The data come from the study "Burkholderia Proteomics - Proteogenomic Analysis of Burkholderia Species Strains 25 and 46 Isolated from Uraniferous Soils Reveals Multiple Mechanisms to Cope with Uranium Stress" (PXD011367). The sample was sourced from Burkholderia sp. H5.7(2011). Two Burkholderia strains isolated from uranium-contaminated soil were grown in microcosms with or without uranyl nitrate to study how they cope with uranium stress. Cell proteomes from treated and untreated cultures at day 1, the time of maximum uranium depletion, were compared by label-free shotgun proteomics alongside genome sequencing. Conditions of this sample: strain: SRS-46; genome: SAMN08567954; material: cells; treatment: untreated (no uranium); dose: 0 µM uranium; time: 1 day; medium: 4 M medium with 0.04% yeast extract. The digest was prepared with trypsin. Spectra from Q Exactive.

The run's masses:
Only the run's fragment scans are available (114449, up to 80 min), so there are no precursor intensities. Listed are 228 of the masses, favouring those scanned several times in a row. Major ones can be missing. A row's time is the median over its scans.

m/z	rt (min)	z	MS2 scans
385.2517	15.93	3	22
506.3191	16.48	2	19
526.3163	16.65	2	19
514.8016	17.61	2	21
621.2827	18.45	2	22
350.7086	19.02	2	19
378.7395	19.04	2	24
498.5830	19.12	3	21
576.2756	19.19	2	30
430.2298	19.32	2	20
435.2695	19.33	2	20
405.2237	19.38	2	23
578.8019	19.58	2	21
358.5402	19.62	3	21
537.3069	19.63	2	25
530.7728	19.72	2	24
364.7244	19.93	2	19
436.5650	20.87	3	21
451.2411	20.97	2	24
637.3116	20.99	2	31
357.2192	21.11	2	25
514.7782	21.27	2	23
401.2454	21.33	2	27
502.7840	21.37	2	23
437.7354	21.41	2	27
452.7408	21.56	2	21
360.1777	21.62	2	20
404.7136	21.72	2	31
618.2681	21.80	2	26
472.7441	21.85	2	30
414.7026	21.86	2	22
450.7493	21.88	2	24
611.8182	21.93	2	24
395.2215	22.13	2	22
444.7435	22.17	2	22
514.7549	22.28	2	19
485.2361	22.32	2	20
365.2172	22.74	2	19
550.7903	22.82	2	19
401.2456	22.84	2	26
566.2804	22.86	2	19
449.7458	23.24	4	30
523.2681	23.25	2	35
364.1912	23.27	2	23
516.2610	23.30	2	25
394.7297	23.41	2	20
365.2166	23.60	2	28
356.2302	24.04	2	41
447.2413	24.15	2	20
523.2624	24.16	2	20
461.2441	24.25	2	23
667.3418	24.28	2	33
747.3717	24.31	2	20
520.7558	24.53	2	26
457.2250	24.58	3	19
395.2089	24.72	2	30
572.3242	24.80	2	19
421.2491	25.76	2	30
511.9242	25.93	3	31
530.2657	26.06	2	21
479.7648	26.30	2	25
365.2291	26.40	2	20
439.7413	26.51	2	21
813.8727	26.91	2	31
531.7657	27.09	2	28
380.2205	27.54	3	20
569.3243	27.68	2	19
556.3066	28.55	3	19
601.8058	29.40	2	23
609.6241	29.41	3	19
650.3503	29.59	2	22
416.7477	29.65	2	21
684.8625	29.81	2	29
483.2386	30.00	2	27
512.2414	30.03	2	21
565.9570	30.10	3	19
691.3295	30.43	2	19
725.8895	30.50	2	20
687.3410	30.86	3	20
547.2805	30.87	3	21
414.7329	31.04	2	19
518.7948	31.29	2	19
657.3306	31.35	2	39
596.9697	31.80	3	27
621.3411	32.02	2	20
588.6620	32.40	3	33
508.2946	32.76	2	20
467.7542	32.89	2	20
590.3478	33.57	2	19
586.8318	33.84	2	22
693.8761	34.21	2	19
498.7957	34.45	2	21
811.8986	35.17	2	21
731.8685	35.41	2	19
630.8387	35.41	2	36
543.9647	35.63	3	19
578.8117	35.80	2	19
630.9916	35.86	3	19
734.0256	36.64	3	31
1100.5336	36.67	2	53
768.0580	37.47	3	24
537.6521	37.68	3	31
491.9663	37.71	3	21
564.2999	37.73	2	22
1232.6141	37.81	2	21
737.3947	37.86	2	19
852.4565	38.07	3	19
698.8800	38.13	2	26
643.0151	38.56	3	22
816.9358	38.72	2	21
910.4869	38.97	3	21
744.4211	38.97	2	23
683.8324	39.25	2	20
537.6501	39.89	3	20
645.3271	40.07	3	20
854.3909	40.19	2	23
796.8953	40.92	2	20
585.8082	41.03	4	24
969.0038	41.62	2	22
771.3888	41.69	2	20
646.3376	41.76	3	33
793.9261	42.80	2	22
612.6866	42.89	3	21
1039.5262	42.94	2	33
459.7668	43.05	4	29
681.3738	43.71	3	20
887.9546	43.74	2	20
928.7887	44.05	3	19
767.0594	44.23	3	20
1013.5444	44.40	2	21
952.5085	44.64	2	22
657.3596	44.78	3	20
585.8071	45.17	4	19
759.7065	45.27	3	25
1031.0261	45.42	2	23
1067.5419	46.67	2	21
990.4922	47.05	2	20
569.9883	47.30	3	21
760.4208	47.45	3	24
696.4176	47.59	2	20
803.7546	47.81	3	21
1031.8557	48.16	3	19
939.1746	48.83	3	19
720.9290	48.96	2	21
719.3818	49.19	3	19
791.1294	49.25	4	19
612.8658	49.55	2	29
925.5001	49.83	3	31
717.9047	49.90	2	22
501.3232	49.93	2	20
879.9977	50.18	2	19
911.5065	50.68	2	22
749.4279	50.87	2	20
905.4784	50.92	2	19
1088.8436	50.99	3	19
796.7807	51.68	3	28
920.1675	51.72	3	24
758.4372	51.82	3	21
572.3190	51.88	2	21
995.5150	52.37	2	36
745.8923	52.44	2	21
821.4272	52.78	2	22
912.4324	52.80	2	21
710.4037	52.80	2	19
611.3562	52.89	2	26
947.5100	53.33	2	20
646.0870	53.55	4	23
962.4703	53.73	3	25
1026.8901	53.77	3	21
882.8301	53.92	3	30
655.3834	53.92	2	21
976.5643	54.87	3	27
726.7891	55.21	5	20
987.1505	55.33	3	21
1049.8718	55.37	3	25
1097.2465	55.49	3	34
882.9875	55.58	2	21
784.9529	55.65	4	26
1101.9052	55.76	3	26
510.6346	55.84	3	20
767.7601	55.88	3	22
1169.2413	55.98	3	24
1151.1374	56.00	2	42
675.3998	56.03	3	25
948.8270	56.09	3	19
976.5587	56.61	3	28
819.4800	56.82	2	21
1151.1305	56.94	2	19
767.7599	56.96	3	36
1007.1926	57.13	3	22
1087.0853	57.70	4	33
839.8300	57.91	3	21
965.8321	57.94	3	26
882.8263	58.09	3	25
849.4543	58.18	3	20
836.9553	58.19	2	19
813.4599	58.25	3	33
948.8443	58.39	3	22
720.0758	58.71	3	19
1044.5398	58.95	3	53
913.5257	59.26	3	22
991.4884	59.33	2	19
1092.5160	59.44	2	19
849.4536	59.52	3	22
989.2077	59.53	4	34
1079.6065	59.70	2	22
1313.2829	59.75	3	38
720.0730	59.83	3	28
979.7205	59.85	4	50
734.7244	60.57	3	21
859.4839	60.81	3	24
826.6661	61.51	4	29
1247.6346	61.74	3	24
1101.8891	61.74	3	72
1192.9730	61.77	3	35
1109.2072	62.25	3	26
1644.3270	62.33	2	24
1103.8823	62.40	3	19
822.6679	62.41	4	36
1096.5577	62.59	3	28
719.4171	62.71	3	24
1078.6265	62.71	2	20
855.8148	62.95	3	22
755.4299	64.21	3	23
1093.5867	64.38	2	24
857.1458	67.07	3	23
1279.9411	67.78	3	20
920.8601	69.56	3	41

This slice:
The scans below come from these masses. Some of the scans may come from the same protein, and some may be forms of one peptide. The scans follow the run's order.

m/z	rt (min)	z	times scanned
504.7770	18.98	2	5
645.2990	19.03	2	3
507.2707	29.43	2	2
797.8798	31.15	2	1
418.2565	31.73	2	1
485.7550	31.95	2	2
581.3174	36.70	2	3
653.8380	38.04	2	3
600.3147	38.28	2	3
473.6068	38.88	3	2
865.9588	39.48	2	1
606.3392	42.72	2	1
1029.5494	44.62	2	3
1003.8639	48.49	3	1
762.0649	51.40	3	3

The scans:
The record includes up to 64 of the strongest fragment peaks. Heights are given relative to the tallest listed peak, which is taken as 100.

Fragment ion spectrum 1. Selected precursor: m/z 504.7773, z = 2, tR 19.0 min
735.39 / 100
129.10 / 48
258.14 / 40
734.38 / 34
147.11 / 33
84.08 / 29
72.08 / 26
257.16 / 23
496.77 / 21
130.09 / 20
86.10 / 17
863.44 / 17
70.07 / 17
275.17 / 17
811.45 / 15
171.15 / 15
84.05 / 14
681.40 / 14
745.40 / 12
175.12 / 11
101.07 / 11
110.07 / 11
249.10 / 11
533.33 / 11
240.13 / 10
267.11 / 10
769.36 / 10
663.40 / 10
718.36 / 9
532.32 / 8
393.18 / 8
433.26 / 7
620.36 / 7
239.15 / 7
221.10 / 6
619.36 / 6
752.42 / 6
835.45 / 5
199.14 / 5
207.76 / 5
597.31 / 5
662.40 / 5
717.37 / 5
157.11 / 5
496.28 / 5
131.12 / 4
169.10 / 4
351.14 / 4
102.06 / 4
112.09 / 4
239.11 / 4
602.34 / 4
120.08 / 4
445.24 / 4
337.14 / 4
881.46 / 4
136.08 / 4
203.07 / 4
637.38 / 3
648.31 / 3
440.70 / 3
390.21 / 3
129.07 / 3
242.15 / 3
Sequence: RYIVSDQK
Match probability: 0.99
Alternatives: none found
Source protein: Tol-Pal system protein TolB (tolB, A0AAQ0JI00, Burkholderia cepacia)
Ion assignments: y1-H2O (129.10); y2-NH3 (258.14); b6 (734.38); y1 (147.11); imm K-NH3 (84.08); imm V (72.08); y2-H2O (257.16); y1-NH3 (130.09); imm L/I (86.10); y2 (275.17); imm Q-NH3 (84.05); imm Q (101.07); b4 (532.32); b3 (433.26); b5 (619.36); imm R-NH3 (112.09); imm Y (136.08)

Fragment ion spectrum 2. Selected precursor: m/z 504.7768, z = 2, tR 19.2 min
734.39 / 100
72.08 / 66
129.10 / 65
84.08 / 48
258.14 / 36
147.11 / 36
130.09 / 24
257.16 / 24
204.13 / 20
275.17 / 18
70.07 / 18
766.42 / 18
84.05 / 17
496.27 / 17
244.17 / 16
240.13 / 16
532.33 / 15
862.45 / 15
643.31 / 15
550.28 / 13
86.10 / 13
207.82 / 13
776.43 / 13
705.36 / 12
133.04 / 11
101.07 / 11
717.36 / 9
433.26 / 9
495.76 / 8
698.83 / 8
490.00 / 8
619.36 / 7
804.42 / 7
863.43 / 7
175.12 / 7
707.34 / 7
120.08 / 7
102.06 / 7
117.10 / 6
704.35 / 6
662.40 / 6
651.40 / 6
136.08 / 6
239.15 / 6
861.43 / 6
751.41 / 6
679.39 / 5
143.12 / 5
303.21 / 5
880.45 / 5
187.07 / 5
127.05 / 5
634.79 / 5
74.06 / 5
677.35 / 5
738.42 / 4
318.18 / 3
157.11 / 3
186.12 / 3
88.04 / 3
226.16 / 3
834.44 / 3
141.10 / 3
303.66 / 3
The same precursor as scan 1 and at about the same time. The peaks in common include scan 1's b3, b4, b5, b6, y1 and y2.
Sequence: RYIVSDQK
Match probability: 0.99
Alternatives: none found
Source protein: Tol-Pal system protein TolB (tolB, A0AAQ0JI00, Burkholderia cepacia)
Ion assignments: b6 (734.39); imm V (72.08); y1-H2O (129.10); imm K-NH3 (84.08); y2-NH3 (258.14); y1 (147.11); y1-NH3 (130.09); y2-H2O (257.16); y2 (275.17); imm Q-NH3 (84.05); p-NH3²⁺ (496.27); b4 (532.33); b7 (862.45); imm L/I (86.10); imm Q (101.07); b6-NH3 (717.36); b3 (433.26); b5 (619.36); imm Y (136.08); imm D (88.04); y7-H2O (834.44)

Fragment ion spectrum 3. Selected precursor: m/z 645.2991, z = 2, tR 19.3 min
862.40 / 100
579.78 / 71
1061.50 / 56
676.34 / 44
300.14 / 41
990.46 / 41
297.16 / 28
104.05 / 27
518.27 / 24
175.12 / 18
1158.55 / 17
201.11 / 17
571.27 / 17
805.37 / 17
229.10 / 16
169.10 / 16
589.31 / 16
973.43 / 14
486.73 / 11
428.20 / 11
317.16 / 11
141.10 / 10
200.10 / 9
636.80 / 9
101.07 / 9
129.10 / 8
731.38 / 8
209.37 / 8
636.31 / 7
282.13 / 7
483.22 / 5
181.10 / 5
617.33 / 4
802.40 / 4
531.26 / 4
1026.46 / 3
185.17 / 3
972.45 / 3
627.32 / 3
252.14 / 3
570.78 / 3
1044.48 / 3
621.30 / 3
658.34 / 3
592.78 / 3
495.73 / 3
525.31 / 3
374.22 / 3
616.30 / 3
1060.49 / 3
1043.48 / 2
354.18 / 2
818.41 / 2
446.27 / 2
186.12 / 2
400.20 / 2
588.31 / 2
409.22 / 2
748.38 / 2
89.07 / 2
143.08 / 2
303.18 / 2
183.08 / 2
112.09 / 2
Sequence: MPAQGESAGSAQR
Match probability: 0.99
Alternatives: none found
Source protein: a variant or close relative of Tol-Pal system protein TolB (tolB, A0AAQ0JI00, Burkholderia cepacia)
Ion assignments: y9 (862.40); y12²⁺ (579.78); y11 (1061.50); y7 (676.34); b3 (300.14); y10 (990.46); int(PAQ) (297.16); imm M (104.05); y5 (518.27); y1 (175.12); y12 (1158.55); a2 (201.11); y12-NH3²⁺ (571.27); y8 (805.37); b2 (229.10); int(PA) (169.10); y6 (589.31); y10-NH3 (973.43); y10-H2O²⁺ (486.73); b4 (428.20); int(PA-CO) (141.10); int(AQ) (200.10); imm Q (101.07); b3-H2O (282.13); y11²⁺ (531.26); y10-H2O (972.45); y12-H2O²⁺ (570.78); y11-NH3 (1044.48); y7-H2O (658.34); y10²⁺ (495.73); y3 (374.22); y11-H2O (1043.48); int(PAQG) (354.18); a4 (400.20); y2 (303.18); imm R-NH3 (112.09)

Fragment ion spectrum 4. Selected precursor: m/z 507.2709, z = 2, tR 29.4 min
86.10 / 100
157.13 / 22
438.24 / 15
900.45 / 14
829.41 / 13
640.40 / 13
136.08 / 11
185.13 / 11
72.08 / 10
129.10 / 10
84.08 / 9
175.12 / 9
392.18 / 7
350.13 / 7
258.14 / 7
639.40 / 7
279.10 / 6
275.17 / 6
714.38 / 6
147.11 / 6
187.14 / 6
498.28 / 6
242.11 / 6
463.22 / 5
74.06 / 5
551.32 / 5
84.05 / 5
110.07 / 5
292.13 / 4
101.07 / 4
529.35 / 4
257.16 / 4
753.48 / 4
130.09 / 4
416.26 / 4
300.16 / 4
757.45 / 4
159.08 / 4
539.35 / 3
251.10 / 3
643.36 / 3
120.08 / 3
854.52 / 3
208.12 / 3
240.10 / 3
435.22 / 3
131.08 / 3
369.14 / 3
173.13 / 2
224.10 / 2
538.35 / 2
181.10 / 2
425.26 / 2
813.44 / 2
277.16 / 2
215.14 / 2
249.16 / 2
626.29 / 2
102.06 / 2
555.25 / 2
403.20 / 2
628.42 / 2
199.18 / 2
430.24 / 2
Sequence: IADYIYQK
Match probability: 0.99
Alternatives: none found
Source protein: Tol-Pal system protein TolB (tolB, A0AAQ0JI00, Burkholderia cepacia)
Ion assignments: imm L/I (86.10); a2 (157.13); y3 (438.24); y7 (900.45); y6 (829.41); imm Y (136.08); b2 (185.13); y1-H2O (129.10); imm K-NH3 (84.08); int(DYI) (392.18); int(ADY) (350.13); y2-NH3 (258.14); int(DY) (279.10); y2 (275.17); y5 (714.38); y1 (147.11); b4 (463.22); y4 (551.32); imm Q-NH3 (84.05); int(YQ) (292.13); imm Q (101.07); y2-H2O (257.16); y1-NH3 (130.09); b3 (300.16); int(DY-CO) (251.10); a4 (435.22); int(YI) (277.16); int(YI-CO) (249.16); int(DYIY) (555.25)

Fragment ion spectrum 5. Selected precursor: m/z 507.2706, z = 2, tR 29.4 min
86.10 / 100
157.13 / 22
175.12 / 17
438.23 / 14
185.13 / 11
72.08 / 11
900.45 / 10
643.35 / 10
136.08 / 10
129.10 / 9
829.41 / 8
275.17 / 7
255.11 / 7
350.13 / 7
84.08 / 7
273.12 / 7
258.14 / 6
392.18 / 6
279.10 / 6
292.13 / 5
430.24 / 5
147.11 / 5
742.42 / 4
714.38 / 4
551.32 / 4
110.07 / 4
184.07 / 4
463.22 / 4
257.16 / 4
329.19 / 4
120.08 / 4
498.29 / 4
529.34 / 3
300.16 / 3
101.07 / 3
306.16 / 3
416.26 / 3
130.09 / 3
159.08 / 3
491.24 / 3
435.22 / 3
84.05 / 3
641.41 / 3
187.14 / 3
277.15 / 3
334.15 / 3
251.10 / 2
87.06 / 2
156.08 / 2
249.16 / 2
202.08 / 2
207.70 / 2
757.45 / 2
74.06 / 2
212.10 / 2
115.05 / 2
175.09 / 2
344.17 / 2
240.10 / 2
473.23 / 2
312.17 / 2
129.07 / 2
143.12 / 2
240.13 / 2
Same precursor as scan 4 and at about the same time. Shared peaks include that scan's b4, y1, y2, y3, y4, y5, y6 and y7.
Sequence: IADYIYQK
Match probability: 0.99
Alternatives: none found
Source protein: Tol-Pal system protein TolB (tolB, A0AAQ0JI00, Burkholderia cepacia)
Ion assignments: imm L/I (86.10); a2 (157.13); y3 (438.23); b2 (185.13); y7 (900.45); imm Y (136.08); y1-H2O (129.10); y6 (829.41); y2 (275.17); int(ADY) (350.13); imm K-NH3 (84.08); y2-NH3 (258.14); int(DYI) (392.18); int(DY) (279.10); int(YQ) (292.13); y1 (147.11); y5 (714.38); y4 (551.32); b4 (463.22); y2-H2O (257.16); b3 (300.16); imm Q (101.07); y1-NH3 (130.09); a4 (435.22); imm Q-NH3 (84.05); int(YI) (277.15); int(DY-CO) (251.10); int(YI-CO) (249.16)

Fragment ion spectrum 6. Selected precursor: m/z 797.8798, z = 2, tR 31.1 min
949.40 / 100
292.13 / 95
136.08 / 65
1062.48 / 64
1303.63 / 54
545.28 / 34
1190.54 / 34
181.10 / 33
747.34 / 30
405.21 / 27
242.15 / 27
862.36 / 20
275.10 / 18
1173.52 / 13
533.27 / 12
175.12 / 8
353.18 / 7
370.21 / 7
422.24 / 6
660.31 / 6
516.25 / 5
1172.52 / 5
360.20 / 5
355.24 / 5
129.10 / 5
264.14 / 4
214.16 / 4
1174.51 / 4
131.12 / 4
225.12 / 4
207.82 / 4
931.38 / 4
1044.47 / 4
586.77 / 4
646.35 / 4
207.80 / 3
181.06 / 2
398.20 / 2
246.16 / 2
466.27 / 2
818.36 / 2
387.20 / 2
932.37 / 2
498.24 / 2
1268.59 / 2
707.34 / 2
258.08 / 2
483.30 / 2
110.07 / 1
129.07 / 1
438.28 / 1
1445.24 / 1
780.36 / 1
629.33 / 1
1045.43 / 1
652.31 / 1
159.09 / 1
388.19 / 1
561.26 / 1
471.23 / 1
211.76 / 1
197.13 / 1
Sequence: YQLQISDSDGQNAR
Match probability: 0.99
Alternatives: none found
Source protein: Tol-Pal system protein TolB (tolB, A0AAQ0JI00, Burkholderia cepacia)
Ion assignments: y9 (949.40); b2 (292.13); imm Y (136.08); y10 (1062.48); y12 (1303.63); y5 (545.28); y11 (1190.54); y7 (747.34); b3 (405.21); int(QL) (242.15); y8 (862.36); b2-NH3 (275.10); y11-NH3 (1173.52); b4 (533.27); y1 (175.12); int(QLQ) (370.21); y6 (660.31); b4-NH3 (516.25); y11-H2O (1172.52); y3 (360.20); int(LQI) (355.24); a2 (264.14); int(QL-CO) (214.16); y9-H2O (931.38); y10-H2O (1044.47); y11-H2O²⁺ (586.77); b5 (646.35); y2 (246.16); b3-H2O (387.20); y9-NH3 (932.37); y13-H2O²⁺ (707.34); int(QLQI) (483.30); b5-NH3 (629.33); y12²⁺ (652.31); b3-NH3 (388.19); y4-NH3 (471.23)

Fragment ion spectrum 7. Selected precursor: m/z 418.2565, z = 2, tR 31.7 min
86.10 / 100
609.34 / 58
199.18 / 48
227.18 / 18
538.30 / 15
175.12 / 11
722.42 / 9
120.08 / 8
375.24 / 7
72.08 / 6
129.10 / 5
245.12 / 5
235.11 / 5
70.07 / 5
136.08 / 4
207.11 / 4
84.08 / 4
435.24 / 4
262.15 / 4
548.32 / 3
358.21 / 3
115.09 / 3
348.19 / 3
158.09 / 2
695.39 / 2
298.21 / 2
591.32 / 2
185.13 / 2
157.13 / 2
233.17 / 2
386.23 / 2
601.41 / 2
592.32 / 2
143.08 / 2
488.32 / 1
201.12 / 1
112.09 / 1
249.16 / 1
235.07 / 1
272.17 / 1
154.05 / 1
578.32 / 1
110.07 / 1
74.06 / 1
Sequence: LLAYISR
Match probability: 0.90
Alternatives: LIAYLSR, probability 0.05
The sequence fits with Ile and with Leu.
Source protein: Tol-Pal system protein TolB (tolB, A0AAQ0JI00, Burkholderia cepacia)
Ion assignments (best match): imm L/I (86.10); y5 (609.34); a2 (199.18); b2 (227.18); y4 (538.30); y1 (175.12); y6 (722.42); y3 (375.24); y2-NH3 (245.12); int(AY) (235.11); imm Y (136.08); int(AY-CO) (207.11); y2 (262.15); y3-NH3 (358.21); int(LAY) (348.19); y1-NH3 (158.09); b3 (298.21); y5-H2O (591.32); int(LA) (185.13); int(LA-CO) (157.13); int(IS) (201.12); imm R-NH3 (112.09)

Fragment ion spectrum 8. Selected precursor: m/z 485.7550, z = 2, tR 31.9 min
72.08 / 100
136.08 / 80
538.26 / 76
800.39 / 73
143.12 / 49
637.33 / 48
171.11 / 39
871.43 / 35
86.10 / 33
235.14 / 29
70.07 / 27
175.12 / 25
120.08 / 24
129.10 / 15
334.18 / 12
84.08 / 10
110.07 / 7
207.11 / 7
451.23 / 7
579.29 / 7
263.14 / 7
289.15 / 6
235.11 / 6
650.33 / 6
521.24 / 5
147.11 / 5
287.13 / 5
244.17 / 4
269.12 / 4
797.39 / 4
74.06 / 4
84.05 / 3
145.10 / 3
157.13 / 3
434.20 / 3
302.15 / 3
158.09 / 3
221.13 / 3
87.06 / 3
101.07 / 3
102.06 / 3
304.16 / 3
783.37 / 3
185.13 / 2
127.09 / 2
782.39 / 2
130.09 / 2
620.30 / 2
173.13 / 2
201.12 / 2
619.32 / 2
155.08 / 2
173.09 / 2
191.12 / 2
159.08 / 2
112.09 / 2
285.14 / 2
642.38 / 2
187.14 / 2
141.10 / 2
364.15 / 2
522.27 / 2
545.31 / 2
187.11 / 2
Sequence: VAYVSFER
Match probability: 0.99
Alternatives: none found
Source protein: Tol-Pal system protein TolB (tolB, A0AAQ0JI00, Burkholderia cepacia)
Ion assignments: imm V (72.08); imm Y (136.08); y4 (538.26); y6 (800.39); a2 (143.12); y5 (637.33); b2 (171.11); y7 (871.43); int(YV-CO) (235.14); y1 (175.12); imm F (120.08); b3 (334.18); int(AY-CO) (207.11); y3 (451.23); int(YV) (263.14); int(AY) (235.11); y4-NH3 (521.24); y2-NH3 (287.13); imm E-H2O (84.05); y3-NH3 (434.20); y1-NH3 (158.09); imm E (102.06); y2 (304.16); y6-NH3 (783.37); y6-H2O (782.39); y5-NH3 (620.30); y5-H2O (619.32); imm R-NH3 (112.09); int(SFE) (364.15); int(VS) (187.11)

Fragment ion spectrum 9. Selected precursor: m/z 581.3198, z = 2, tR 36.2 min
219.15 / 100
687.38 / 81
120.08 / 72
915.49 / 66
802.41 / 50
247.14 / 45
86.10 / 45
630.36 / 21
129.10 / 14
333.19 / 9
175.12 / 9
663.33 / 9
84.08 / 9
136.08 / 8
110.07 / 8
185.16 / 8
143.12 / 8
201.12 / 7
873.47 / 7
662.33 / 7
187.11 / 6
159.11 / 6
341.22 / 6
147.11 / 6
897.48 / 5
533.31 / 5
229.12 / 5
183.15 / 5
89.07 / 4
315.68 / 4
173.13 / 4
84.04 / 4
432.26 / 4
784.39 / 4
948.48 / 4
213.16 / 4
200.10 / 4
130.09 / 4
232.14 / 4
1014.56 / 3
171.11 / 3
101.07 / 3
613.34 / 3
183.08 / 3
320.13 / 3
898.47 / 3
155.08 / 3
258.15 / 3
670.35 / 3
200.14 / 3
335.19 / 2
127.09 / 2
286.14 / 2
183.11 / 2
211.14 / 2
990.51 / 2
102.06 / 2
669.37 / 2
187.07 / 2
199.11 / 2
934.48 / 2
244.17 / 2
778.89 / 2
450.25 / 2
Sequence: FVLDGPTVTGR
Match probability: 0.99
Alternatives: none found
Source protein: Ornithine cyclodeaminase (WK53_17660, A0AAW3N1M1, Burkholderia ubonensis)
Ion assignments: a2 (219.15); y7 (687.38); imm F (120.08); y9 (915.49); y8 (802.41); b2 (247.14); imm L/I (86.10); y6 (630.36); y3 (333.19); y1 (175.12); int(VL-CO) (185.16); int(TV) (201.12); y9-H2O (897.48); y5 (533.31); int(LD) (229.12); y6²⁺ (315.68); int(TV-CO) (173.13); y4 (432.26); y8-H2O (784.39); int(VL) (213.16); y2 (232.14); y10 (1014.56); int(PT-CO) (171.11); y9-NH3 (898.47); int(GP) (155.08); y5-H2O²⁺ (258.15); y7-NH3 (670.35); y7-H2O²⁺ (335.19); int(GP-CO) (127.09); int(LDG) (286.14); int(TV-H2O) (183.11); y7-H2O (669.37); int(PT) (199.11)

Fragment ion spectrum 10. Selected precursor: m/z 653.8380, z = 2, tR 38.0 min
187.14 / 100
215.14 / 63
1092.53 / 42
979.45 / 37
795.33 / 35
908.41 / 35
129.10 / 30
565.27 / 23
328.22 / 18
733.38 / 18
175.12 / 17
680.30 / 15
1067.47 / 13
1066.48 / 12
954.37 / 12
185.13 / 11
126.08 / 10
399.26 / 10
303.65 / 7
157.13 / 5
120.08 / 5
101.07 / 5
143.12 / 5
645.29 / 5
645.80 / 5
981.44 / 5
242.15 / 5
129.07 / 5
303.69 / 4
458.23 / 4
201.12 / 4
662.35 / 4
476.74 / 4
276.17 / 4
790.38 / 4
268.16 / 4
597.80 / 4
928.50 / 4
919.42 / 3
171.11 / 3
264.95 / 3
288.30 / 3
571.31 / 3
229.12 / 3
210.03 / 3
Sequence: TILAIDDSATMR
Match probability: 0.99
Alternatives: none found
Source protein: Chemotaxis protein CheY (VL15_20370, A0A0J5ZMV5, Burkholderia cepacia)
Ion assignments: a2 (187.14); b2 (215.14); y10 (1092.53); y9 (979.45); y7 (795.33); y8 (908.41); y5 (565.27); b3 (328.22); y1 (175.12); y6 (680.30); int(LA) (185.13); b4 (399.26); int(LA-CO) (157.13); int(ID-CO) (201.12); int(ID) (229.12)

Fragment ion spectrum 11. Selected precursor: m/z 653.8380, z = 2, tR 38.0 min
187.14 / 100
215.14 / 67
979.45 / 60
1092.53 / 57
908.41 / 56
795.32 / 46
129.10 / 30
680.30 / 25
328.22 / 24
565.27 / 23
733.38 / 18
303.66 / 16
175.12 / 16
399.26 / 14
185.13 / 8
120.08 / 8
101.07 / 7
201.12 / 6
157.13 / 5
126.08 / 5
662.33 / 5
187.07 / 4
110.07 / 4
Same precursor as scan 10 and at about the same time. The peaks in common include scan 10's b4, y1, y5, y6, y7, y8, y9 and y10.
Sequence: TILAIDDSATMR
Match probability: 0.99
Alternatives: none found
Source protein: Chemotaxis protein CheY (VL15_20370, A0A0J5ZMV5, Burkholderia cepacia)
Ion assignments: a2 (187.14); b2 (215.14); y9 (979.45); y10 (1092.53); y8 (908.41); y7 (795.32); y6 (680.30); b3 (328.22); y5 (565.27); y1 (175.12); b4 (399.26); int(LA) (185.13); int(LA-CO) (157.13)

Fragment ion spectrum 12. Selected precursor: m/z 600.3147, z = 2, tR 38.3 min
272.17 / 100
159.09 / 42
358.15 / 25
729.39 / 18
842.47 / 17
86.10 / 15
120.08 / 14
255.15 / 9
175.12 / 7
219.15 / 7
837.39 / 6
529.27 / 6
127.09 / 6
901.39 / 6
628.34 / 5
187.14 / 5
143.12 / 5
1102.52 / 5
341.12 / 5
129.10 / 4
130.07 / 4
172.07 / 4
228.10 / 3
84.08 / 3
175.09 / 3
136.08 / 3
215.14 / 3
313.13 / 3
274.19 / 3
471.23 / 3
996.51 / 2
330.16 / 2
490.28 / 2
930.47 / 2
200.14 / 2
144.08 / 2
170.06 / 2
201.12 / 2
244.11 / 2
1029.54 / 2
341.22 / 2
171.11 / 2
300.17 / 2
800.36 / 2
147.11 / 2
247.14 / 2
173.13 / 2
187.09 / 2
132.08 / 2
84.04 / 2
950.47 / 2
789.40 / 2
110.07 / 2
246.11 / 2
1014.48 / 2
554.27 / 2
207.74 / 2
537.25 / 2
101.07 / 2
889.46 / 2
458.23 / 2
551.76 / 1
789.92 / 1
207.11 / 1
Sequence: NGWLTVAADPR
Match probability: 0.99
Alternatives: none found
Source protein: UPF0301 protein C5615_33065 (C5615_33065, A0A095EVD6, Burkholderia cepacia)
Ion assignments: y2 (272.17); imm W (159.09); b3 (358.15); y7 (729.39); y8 (842.47); imm L/I (86.10); y2-NH3 (255.15); y1 (175.12); y5 (529.27); y6 (628.34); int(LT-CO) (187.14); int(VA-CO) (143.12); b3-NH3 (341.12); b2 (172.07); int(LT) (215.14); b4 (471.23); a3 (330.16); a2 (144.08); int(TV) (201.12); int(GW) (244.11); int(VA) (171.11); int(WL) (300.17); int(TV-CO) (173.13); b5-H2O (554.27); y4 (458.23)

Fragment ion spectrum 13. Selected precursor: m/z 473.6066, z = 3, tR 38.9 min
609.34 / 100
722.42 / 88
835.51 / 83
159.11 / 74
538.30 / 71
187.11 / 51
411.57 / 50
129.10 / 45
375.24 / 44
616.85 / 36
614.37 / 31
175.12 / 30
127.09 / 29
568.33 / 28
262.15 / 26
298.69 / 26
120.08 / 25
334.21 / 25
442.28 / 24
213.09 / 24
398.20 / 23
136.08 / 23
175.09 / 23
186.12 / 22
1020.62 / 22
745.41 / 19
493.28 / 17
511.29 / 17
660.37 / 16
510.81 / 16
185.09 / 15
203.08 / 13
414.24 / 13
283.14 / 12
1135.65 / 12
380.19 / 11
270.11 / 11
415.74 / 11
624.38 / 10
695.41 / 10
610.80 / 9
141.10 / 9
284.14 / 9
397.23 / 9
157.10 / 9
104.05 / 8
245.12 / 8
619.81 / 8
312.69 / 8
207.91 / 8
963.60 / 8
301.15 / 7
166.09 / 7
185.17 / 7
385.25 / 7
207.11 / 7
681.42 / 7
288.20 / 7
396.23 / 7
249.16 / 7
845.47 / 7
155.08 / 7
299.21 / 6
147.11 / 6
Against scan 7, this peptide measures about 583.30 Da heavier. Shared peaks include scan 7's y1, y2, y3, y4, y5 and y6.
Sequence: VSPDGKLLAYISR
Match probability: 0.99
Alternatives: none found
Source protein: a variant or close relative of Tol-Pal system protein TolB (tolB, A0AAQ0JI00, Burkholderia cepacia)
Ion assignments: y5 (609.34); y6 (722.42); y7 (835.51); a2 (159.11); y4 (538.30); b2 (187.11); y11³⁺ (411.57); y3 (375.24); y11²⁺ (616.85); y1 (175.12); y10²⁺ (568.33); y2 (262.15); int(PD) (213.09); int(PDGK) (398.20); imm Y (136.08); int(GK) (186.12); y9 (1020.62); y12²⁺ (660.37); y9²⁺ (510.81); int(SP) (185.09); int(DGKL) (414.24); y10 (1135.65); int(PDG) (270.11); int(PDGKLL) (624.38); b6-NH3²⁺ (284.14); b8-NH3²⁺ (397.23); int(SP-CO) (157.10); y2-NH3 (245.12); y8 (963.60); int(DGK) (301.15)

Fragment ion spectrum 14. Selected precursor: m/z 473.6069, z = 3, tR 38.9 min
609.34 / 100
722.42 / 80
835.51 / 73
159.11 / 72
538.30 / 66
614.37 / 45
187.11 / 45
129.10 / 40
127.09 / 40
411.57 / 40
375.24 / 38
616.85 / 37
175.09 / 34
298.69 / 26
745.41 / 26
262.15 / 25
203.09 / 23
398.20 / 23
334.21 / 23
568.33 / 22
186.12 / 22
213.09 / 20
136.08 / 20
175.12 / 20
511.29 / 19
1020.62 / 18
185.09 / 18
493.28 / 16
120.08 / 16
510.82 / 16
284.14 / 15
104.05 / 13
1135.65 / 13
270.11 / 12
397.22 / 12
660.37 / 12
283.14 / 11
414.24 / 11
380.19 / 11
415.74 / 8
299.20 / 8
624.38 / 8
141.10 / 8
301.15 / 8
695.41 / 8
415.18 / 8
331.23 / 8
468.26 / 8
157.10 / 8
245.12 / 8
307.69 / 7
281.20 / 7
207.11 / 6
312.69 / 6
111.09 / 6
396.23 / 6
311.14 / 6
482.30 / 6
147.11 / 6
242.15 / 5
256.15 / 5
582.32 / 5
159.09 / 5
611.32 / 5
The same precursor as scan 13 and at about the same time. The peaks in common include scan 13's y7, y9, y9²⁺, y10, y10²⁺, y11²⁺, y11³⁺ and y12²⁺.
Sequence: VSPDGKLLAYISR
Match probability: 0.99
Alternatives: none found
Source protein: a variant or close relative of Tol-Pal system protein TolB (tolB, A0AAQ0JI00, Burkholderia cepacia)
Ion assignments: y5 (609.34); y6 (722.42); y7 (835.51); a2 (159.11); y4 (538.30); b2 (187.11); y11³⁺ (411.57); y3 (375.24); y11²⁺ (616.85); y2 (262.15); int(PDGK) (398.20); y10²⁺ (568.33); int(GK) (186.12); int(PD) (213.09); imm Y (136.08); y1 (175.12); y9 (1020.62); int(SP) (185.09); y9²⁺ (510.82); b6-NH3²⁺ (284.14); y10 (1135.65); int(PDG) (270.11); b8-NH3²⁺ (397.22); y12²⁺ (660.37); int(DGKL) (414.24); int(PDGKLL) (624.38); int(DGK) (301.15); int(SP-CO) (157.10); y2-NH3 (245.12); y8²⁺ (482.30)

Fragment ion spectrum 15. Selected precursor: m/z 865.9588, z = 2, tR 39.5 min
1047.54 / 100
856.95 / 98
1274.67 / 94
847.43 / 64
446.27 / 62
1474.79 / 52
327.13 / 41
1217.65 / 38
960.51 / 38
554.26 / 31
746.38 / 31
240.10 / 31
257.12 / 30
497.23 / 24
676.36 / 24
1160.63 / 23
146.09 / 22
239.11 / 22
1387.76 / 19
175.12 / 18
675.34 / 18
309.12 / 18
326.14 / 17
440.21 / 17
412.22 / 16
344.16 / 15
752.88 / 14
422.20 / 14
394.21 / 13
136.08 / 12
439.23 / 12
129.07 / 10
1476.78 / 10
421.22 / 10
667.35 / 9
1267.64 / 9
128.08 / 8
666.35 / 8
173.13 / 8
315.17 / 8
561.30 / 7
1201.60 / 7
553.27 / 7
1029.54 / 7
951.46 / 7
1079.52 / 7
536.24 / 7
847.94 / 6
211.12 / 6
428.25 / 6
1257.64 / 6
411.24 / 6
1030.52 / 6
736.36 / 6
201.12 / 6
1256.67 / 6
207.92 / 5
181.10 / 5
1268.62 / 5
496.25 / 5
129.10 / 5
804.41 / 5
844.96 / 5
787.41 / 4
Sequence: QQSLGGLSLTANDGTLR
Match probability: 0.99
Alternatives: none found
Source protein: a variant or close relative of Tol-Pal system protein TolB (tolB, A0AAQ0JI00, Burkholderia cepacia)
Ion assignments: y10 (1047.54); p-H2O²⁺ (856.95); y13 (1274.67); y8 (847.43); y4 (446.27); y15 (1474.79); b3-NH3 (327.13); y12 (1217.65); y9 (960.51); b6-NH3 (554.26); y7 (746.38); b2-NH3 (240.10); b2 (257.12); b5-NH3 (497.23); y11 (1160.63); b2-H2O (239.11); y14 (1387.76); y1 (175.12); y6 (675.34); b3-H2O (326.14); b4-NH3 (440.21); b3 (344.16); b4-H2O (439.23); b7-NH3 (667.35); b13-H2O (1267.64); b7-H2O (666.35); int(SL-CO) (173.13); int(SLGG) (315.17); y5 (561.30); b6-H2O (553.27); y10-H2O (1029.54); y13-NH3 (1257.64); y10-NH3 (1030.52); int(SL) (201.12); y13-H2O (1256.67); b13-NH3 (1268.62); b5-H2O (496.25)

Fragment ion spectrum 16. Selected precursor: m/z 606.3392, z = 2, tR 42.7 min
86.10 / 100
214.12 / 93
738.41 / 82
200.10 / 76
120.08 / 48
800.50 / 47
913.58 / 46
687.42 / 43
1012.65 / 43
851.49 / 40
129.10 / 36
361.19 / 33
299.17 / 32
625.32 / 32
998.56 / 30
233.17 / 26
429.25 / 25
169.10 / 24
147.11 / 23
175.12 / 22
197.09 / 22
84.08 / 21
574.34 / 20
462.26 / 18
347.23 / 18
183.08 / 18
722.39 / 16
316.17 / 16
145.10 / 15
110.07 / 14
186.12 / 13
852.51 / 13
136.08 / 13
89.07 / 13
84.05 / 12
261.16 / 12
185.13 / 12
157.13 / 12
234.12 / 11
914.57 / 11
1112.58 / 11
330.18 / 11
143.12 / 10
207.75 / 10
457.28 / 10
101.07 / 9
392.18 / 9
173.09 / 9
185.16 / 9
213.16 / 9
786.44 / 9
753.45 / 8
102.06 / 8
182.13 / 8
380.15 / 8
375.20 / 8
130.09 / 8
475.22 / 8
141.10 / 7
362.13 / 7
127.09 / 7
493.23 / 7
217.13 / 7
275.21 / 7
Sequence: VNFILYDTVK
Match probability: 0.99
Alternatives: none found
Source protein: Tol-Pal system protein TolB (tolB, A0AAQ0JI00, Burkholderia cepacia)
Ion assignments: imm L/I (86.10); b2 (214.12); y6 (738.41); imm F (120.08); y7 (851.49); y1-H2O (129.10); b3 (361.19); y5 (625.32); y8 (998.56); int(FI-CO) (233.17); y1 (147.11); b2-NH3 (197.09); imm K-NH3 (84.08); y4 (462.26); y3 (347.23); a2 (186.12); imm Y (136.08); int(FI) (261.16); int(LYD) (392.18); int(YDT) (380.15); int(NFI) (375.20); y1-NH3 (130.09); int(YDT-H2O) (362.13); int(LYDT) (493.23)

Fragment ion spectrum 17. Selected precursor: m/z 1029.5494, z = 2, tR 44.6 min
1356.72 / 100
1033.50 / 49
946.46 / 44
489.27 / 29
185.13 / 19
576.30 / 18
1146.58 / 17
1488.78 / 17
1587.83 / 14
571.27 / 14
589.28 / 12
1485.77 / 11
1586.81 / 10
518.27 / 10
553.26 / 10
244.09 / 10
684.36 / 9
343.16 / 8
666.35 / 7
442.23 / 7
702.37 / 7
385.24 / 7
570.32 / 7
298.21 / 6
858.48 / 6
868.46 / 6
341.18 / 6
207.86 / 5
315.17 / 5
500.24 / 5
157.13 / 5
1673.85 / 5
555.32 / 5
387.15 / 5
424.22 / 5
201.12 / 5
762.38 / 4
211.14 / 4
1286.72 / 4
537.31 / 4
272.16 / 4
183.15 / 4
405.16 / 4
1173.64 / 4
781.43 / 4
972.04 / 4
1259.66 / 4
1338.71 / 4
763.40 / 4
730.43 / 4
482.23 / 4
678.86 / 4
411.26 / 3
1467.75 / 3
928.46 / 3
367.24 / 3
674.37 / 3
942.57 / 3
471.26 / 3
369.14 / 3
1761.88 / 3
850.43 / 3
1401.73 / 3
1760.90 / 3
Sequence: IALSSTEPIISPSWSPSGTK
Match probability: 0.99
Alternatives: none found
Source protein: Tol-Pal system protein TolB (tolB, A0AAQ0JI00, Burkholderia cepacia)
Ion assignments: y13 (1356.72); y10 (1033.50); y9 (946.46); y5 (489.27); b2 (185.13); y6 (576.30); y11 (1146.58); y14 (1485.77); y15 (1586.81); b7-H2O (684.36); int(PSGT) (343.16); b7 (702.37); b4 (385.24); b3 (298.21); a2 (157.13); y16 (1673.85); b6-H2O (555.32); int(LS) (201.12); y7 (762.38); int(PI) (211.14); int(ALS) (272.16); int(PI-CO) (183.15); int(SSTE) (405.16); y12 (1259.66); y13-H2O (1338.71); y13²⁺ (678.86); int(PIIS) (411.26); y14-H2O (1467.75); y9-H2O (928.46); b4-H2O (367.24); a7 (674.37); y5-H2O (471.26)

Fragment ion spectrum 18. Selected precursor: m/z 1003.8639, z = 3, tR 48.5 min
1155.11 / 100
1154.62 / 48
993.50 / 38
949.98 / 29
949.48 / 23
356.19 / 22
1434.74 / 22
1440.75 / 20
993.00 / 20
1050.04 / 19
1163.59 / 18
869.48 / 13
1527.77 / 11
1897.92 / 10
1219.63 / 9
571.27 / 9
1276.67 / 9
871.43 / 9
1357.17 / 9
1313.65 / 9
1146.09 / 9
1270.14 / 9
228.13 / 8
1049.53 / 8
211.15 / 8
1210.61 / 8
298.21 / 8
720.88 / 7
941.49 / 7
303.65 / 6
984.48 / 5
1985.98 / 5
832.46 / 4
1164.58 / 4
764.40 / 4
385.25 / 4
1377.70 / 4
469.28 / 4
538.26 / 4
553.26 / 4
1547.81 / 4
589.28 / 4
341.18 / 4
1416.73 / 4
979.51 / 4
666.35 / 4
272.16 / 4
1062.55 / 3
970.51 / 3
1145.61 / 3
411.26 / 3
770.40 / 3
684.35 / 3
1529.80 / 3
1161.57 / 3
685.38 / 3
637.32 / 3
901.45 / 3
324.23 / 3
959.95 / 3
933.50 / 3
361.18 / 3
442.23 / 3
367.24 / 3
Relative to scan 17, this peptide measures about 951.49 Da heavier. The peaks in common include scan 17's b3 and b4. Moved by the same mass, divided by the ion's charge: scan 17's y5 to 1440.75 (y13 here), y6 to 1527.77 (y14 here), y9 to 1897.92 (y17 here), y13²⁺ to 1154.62 (y21²⁺ here).
Sequence: IALSSTEPIISPSWSPSGTKVAYVSFER
Match probability: 0.90
Alternatives: none found
Source protein: Tol-Pal system protein TolB (tolB, A0AAQ0JI00, Burkholderia cepacia)
Ion assignments: y21²⁺ (1154.62); y18²⁺ isotope (993.50); y17²⁺ isotope (949.98); y17²⁺ (949.48); y13 (1440.75); y18²⁺ (993.00); y14 (1527.77); y17 (1897.92); y7 (871.43); y21-NH3²⁺ (1146.09); y19²⁺ (1049.53); y22-NH3²⁺ (1210.61); b3 (298.21); y13²⁺ (720.88); y18-NH3²⁺ (984.48); y14²⁺ (764.40); b4 (385.25); y4 (538.26); int(ALS) (272.16); y8 (970.51); y21-H2O²⁺ (1145.61); int(PIIS) (411.26); b7-H2O (684.35); y5 (637.32); int(PII) (324.23); b4-H2O (367.24)

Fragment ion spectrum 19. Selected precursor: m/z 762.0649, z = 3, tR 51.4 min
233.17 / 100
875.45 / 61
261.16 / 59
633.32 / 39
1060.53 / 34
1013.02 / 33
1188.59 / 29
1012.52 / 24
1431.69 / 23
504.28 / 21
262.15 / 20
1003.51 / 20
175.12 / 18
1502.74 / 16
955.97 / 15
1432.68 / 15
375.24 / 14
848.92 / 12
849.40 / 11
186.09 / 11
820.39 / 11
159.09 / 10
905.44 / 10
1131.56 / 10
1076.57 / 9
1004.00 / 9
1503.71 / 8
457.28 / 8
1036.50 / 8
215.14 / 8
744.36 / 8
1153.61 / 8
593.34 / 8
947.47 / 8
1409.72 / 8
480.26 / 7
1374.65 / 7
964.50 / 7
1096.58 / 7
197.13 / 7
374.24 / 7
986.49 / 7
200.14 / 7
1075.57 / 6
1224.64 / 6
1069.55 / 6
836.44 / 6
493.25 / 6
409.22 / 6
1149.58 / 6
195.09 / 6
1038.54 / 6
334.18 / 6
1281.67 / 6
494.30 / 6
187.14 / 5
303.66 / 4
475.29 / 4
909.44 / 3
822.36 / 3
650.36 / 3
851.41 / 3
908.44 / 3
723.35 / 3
Sequence: FLLTLGHAGWGAGQLEEEISR
Match probability: 0.99
Alternatives: none found
Source protein: UPF0301 protein C5615_33065 (C5615_33065, A0A095EVD6, Burkholderia cepacia)
Ion assignments: a2 (233.17); y7 (875.45); b2 (261.16); y5 (633.32); y9 (1060.53); y19²⁺ isotope (1013.02); y11 (1188.59); y19²⁺ (1012.52); y13 (1431.69); y4 (504.28); y2 (262.15); y8 (1003.51); y1 (175.12); y14 (1502.74); y18²⁺ (955.97); y3 (375.24); y16²⁺ (848.92); int(GQ) (186.09); y15²⁺ (820.39); imm W (159.09); y17²⁺ (905.44); y10 (1131.56); y19-NH3²⁺ (1004.00); b4-H2O (457.28); int(LT) (215.14); y6-H2O (744.36); b11 (1153.61); y18-NH3²⁺ (947.47); b14 (1409.72); y12 (1374.65); b10 (1096.58); int(LT-H2O) (197.13); b3 (374.24); y8-NH3 (986.49); b12 (1224.64); y8-H2O²⁺ (493.25); int(TLGH) (409.22); int(GH) (195.09); b13 (1281.67); int(LT-CO) (187.14); b4 (475.29)

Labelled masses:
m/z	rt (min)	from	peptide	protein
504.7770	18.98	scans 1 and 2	RYIVSDQK	tolB
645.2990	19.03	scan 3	MPAQGESAGSAQR	a variant or close relative of tolB
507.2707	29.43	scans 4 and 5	IADYIYQK	tolB
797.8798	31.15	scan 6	YQLQISDSDGQNAR	tolB
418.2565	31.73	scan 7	LLAYISR	tolB
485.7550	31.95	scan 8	VAYVSFER	tolB
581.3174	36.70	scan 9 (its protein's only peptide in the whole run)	FVLDGPTVTGR	Ornithine cyclodeaminase (A0AAW3N1M1) (rests on one peptide)
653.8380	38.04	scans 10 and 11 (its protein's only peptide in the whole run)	TILAIDDSATMR	Chemotaxis protein CheY (A0A0J5ZMV5) (rests on one peptide)
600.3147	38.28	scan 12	NGWLTVAADPR	UPF0301 protein C5615_33065 (A0A095EVD6)
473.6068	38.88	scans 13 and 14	VSPDGKLLAYISR	a variant or close relative of tolB
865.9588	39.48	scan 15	QQSLGGLSLTANDGTLR	a variant or close relative of tolB
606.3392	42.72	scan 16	VNFILYDTVK	tolB
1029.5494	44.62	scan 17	IALSSTEPIISPSWSPSGTK	tolB
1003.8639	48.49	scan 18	IALSSTEPIISPSWSPSGTKVAYVSFER	tolB
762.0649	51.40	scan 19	FLLTLGHAGWGAGQLEEEISR	UPF0301 protein C5615_33065 (A0A095EVD6)

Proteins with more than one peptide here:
- Scans 1, 2, 3, 4, 5, 6, 7, 8, 13, 14, 15, 16, 17 and 18: 11 peptides of Tol-Pal system protein TolB (tolB, A0AAQ0JI00, Burkholderia cepacia) or of its close relatives.
- Scans 12 and 19: 2 peptides of UPF0301 protein C5615_33065 (C5615_33065, A0A095EVD6, Burkholderia cepacia). These scans cover residues 129-160 of its 192 residues.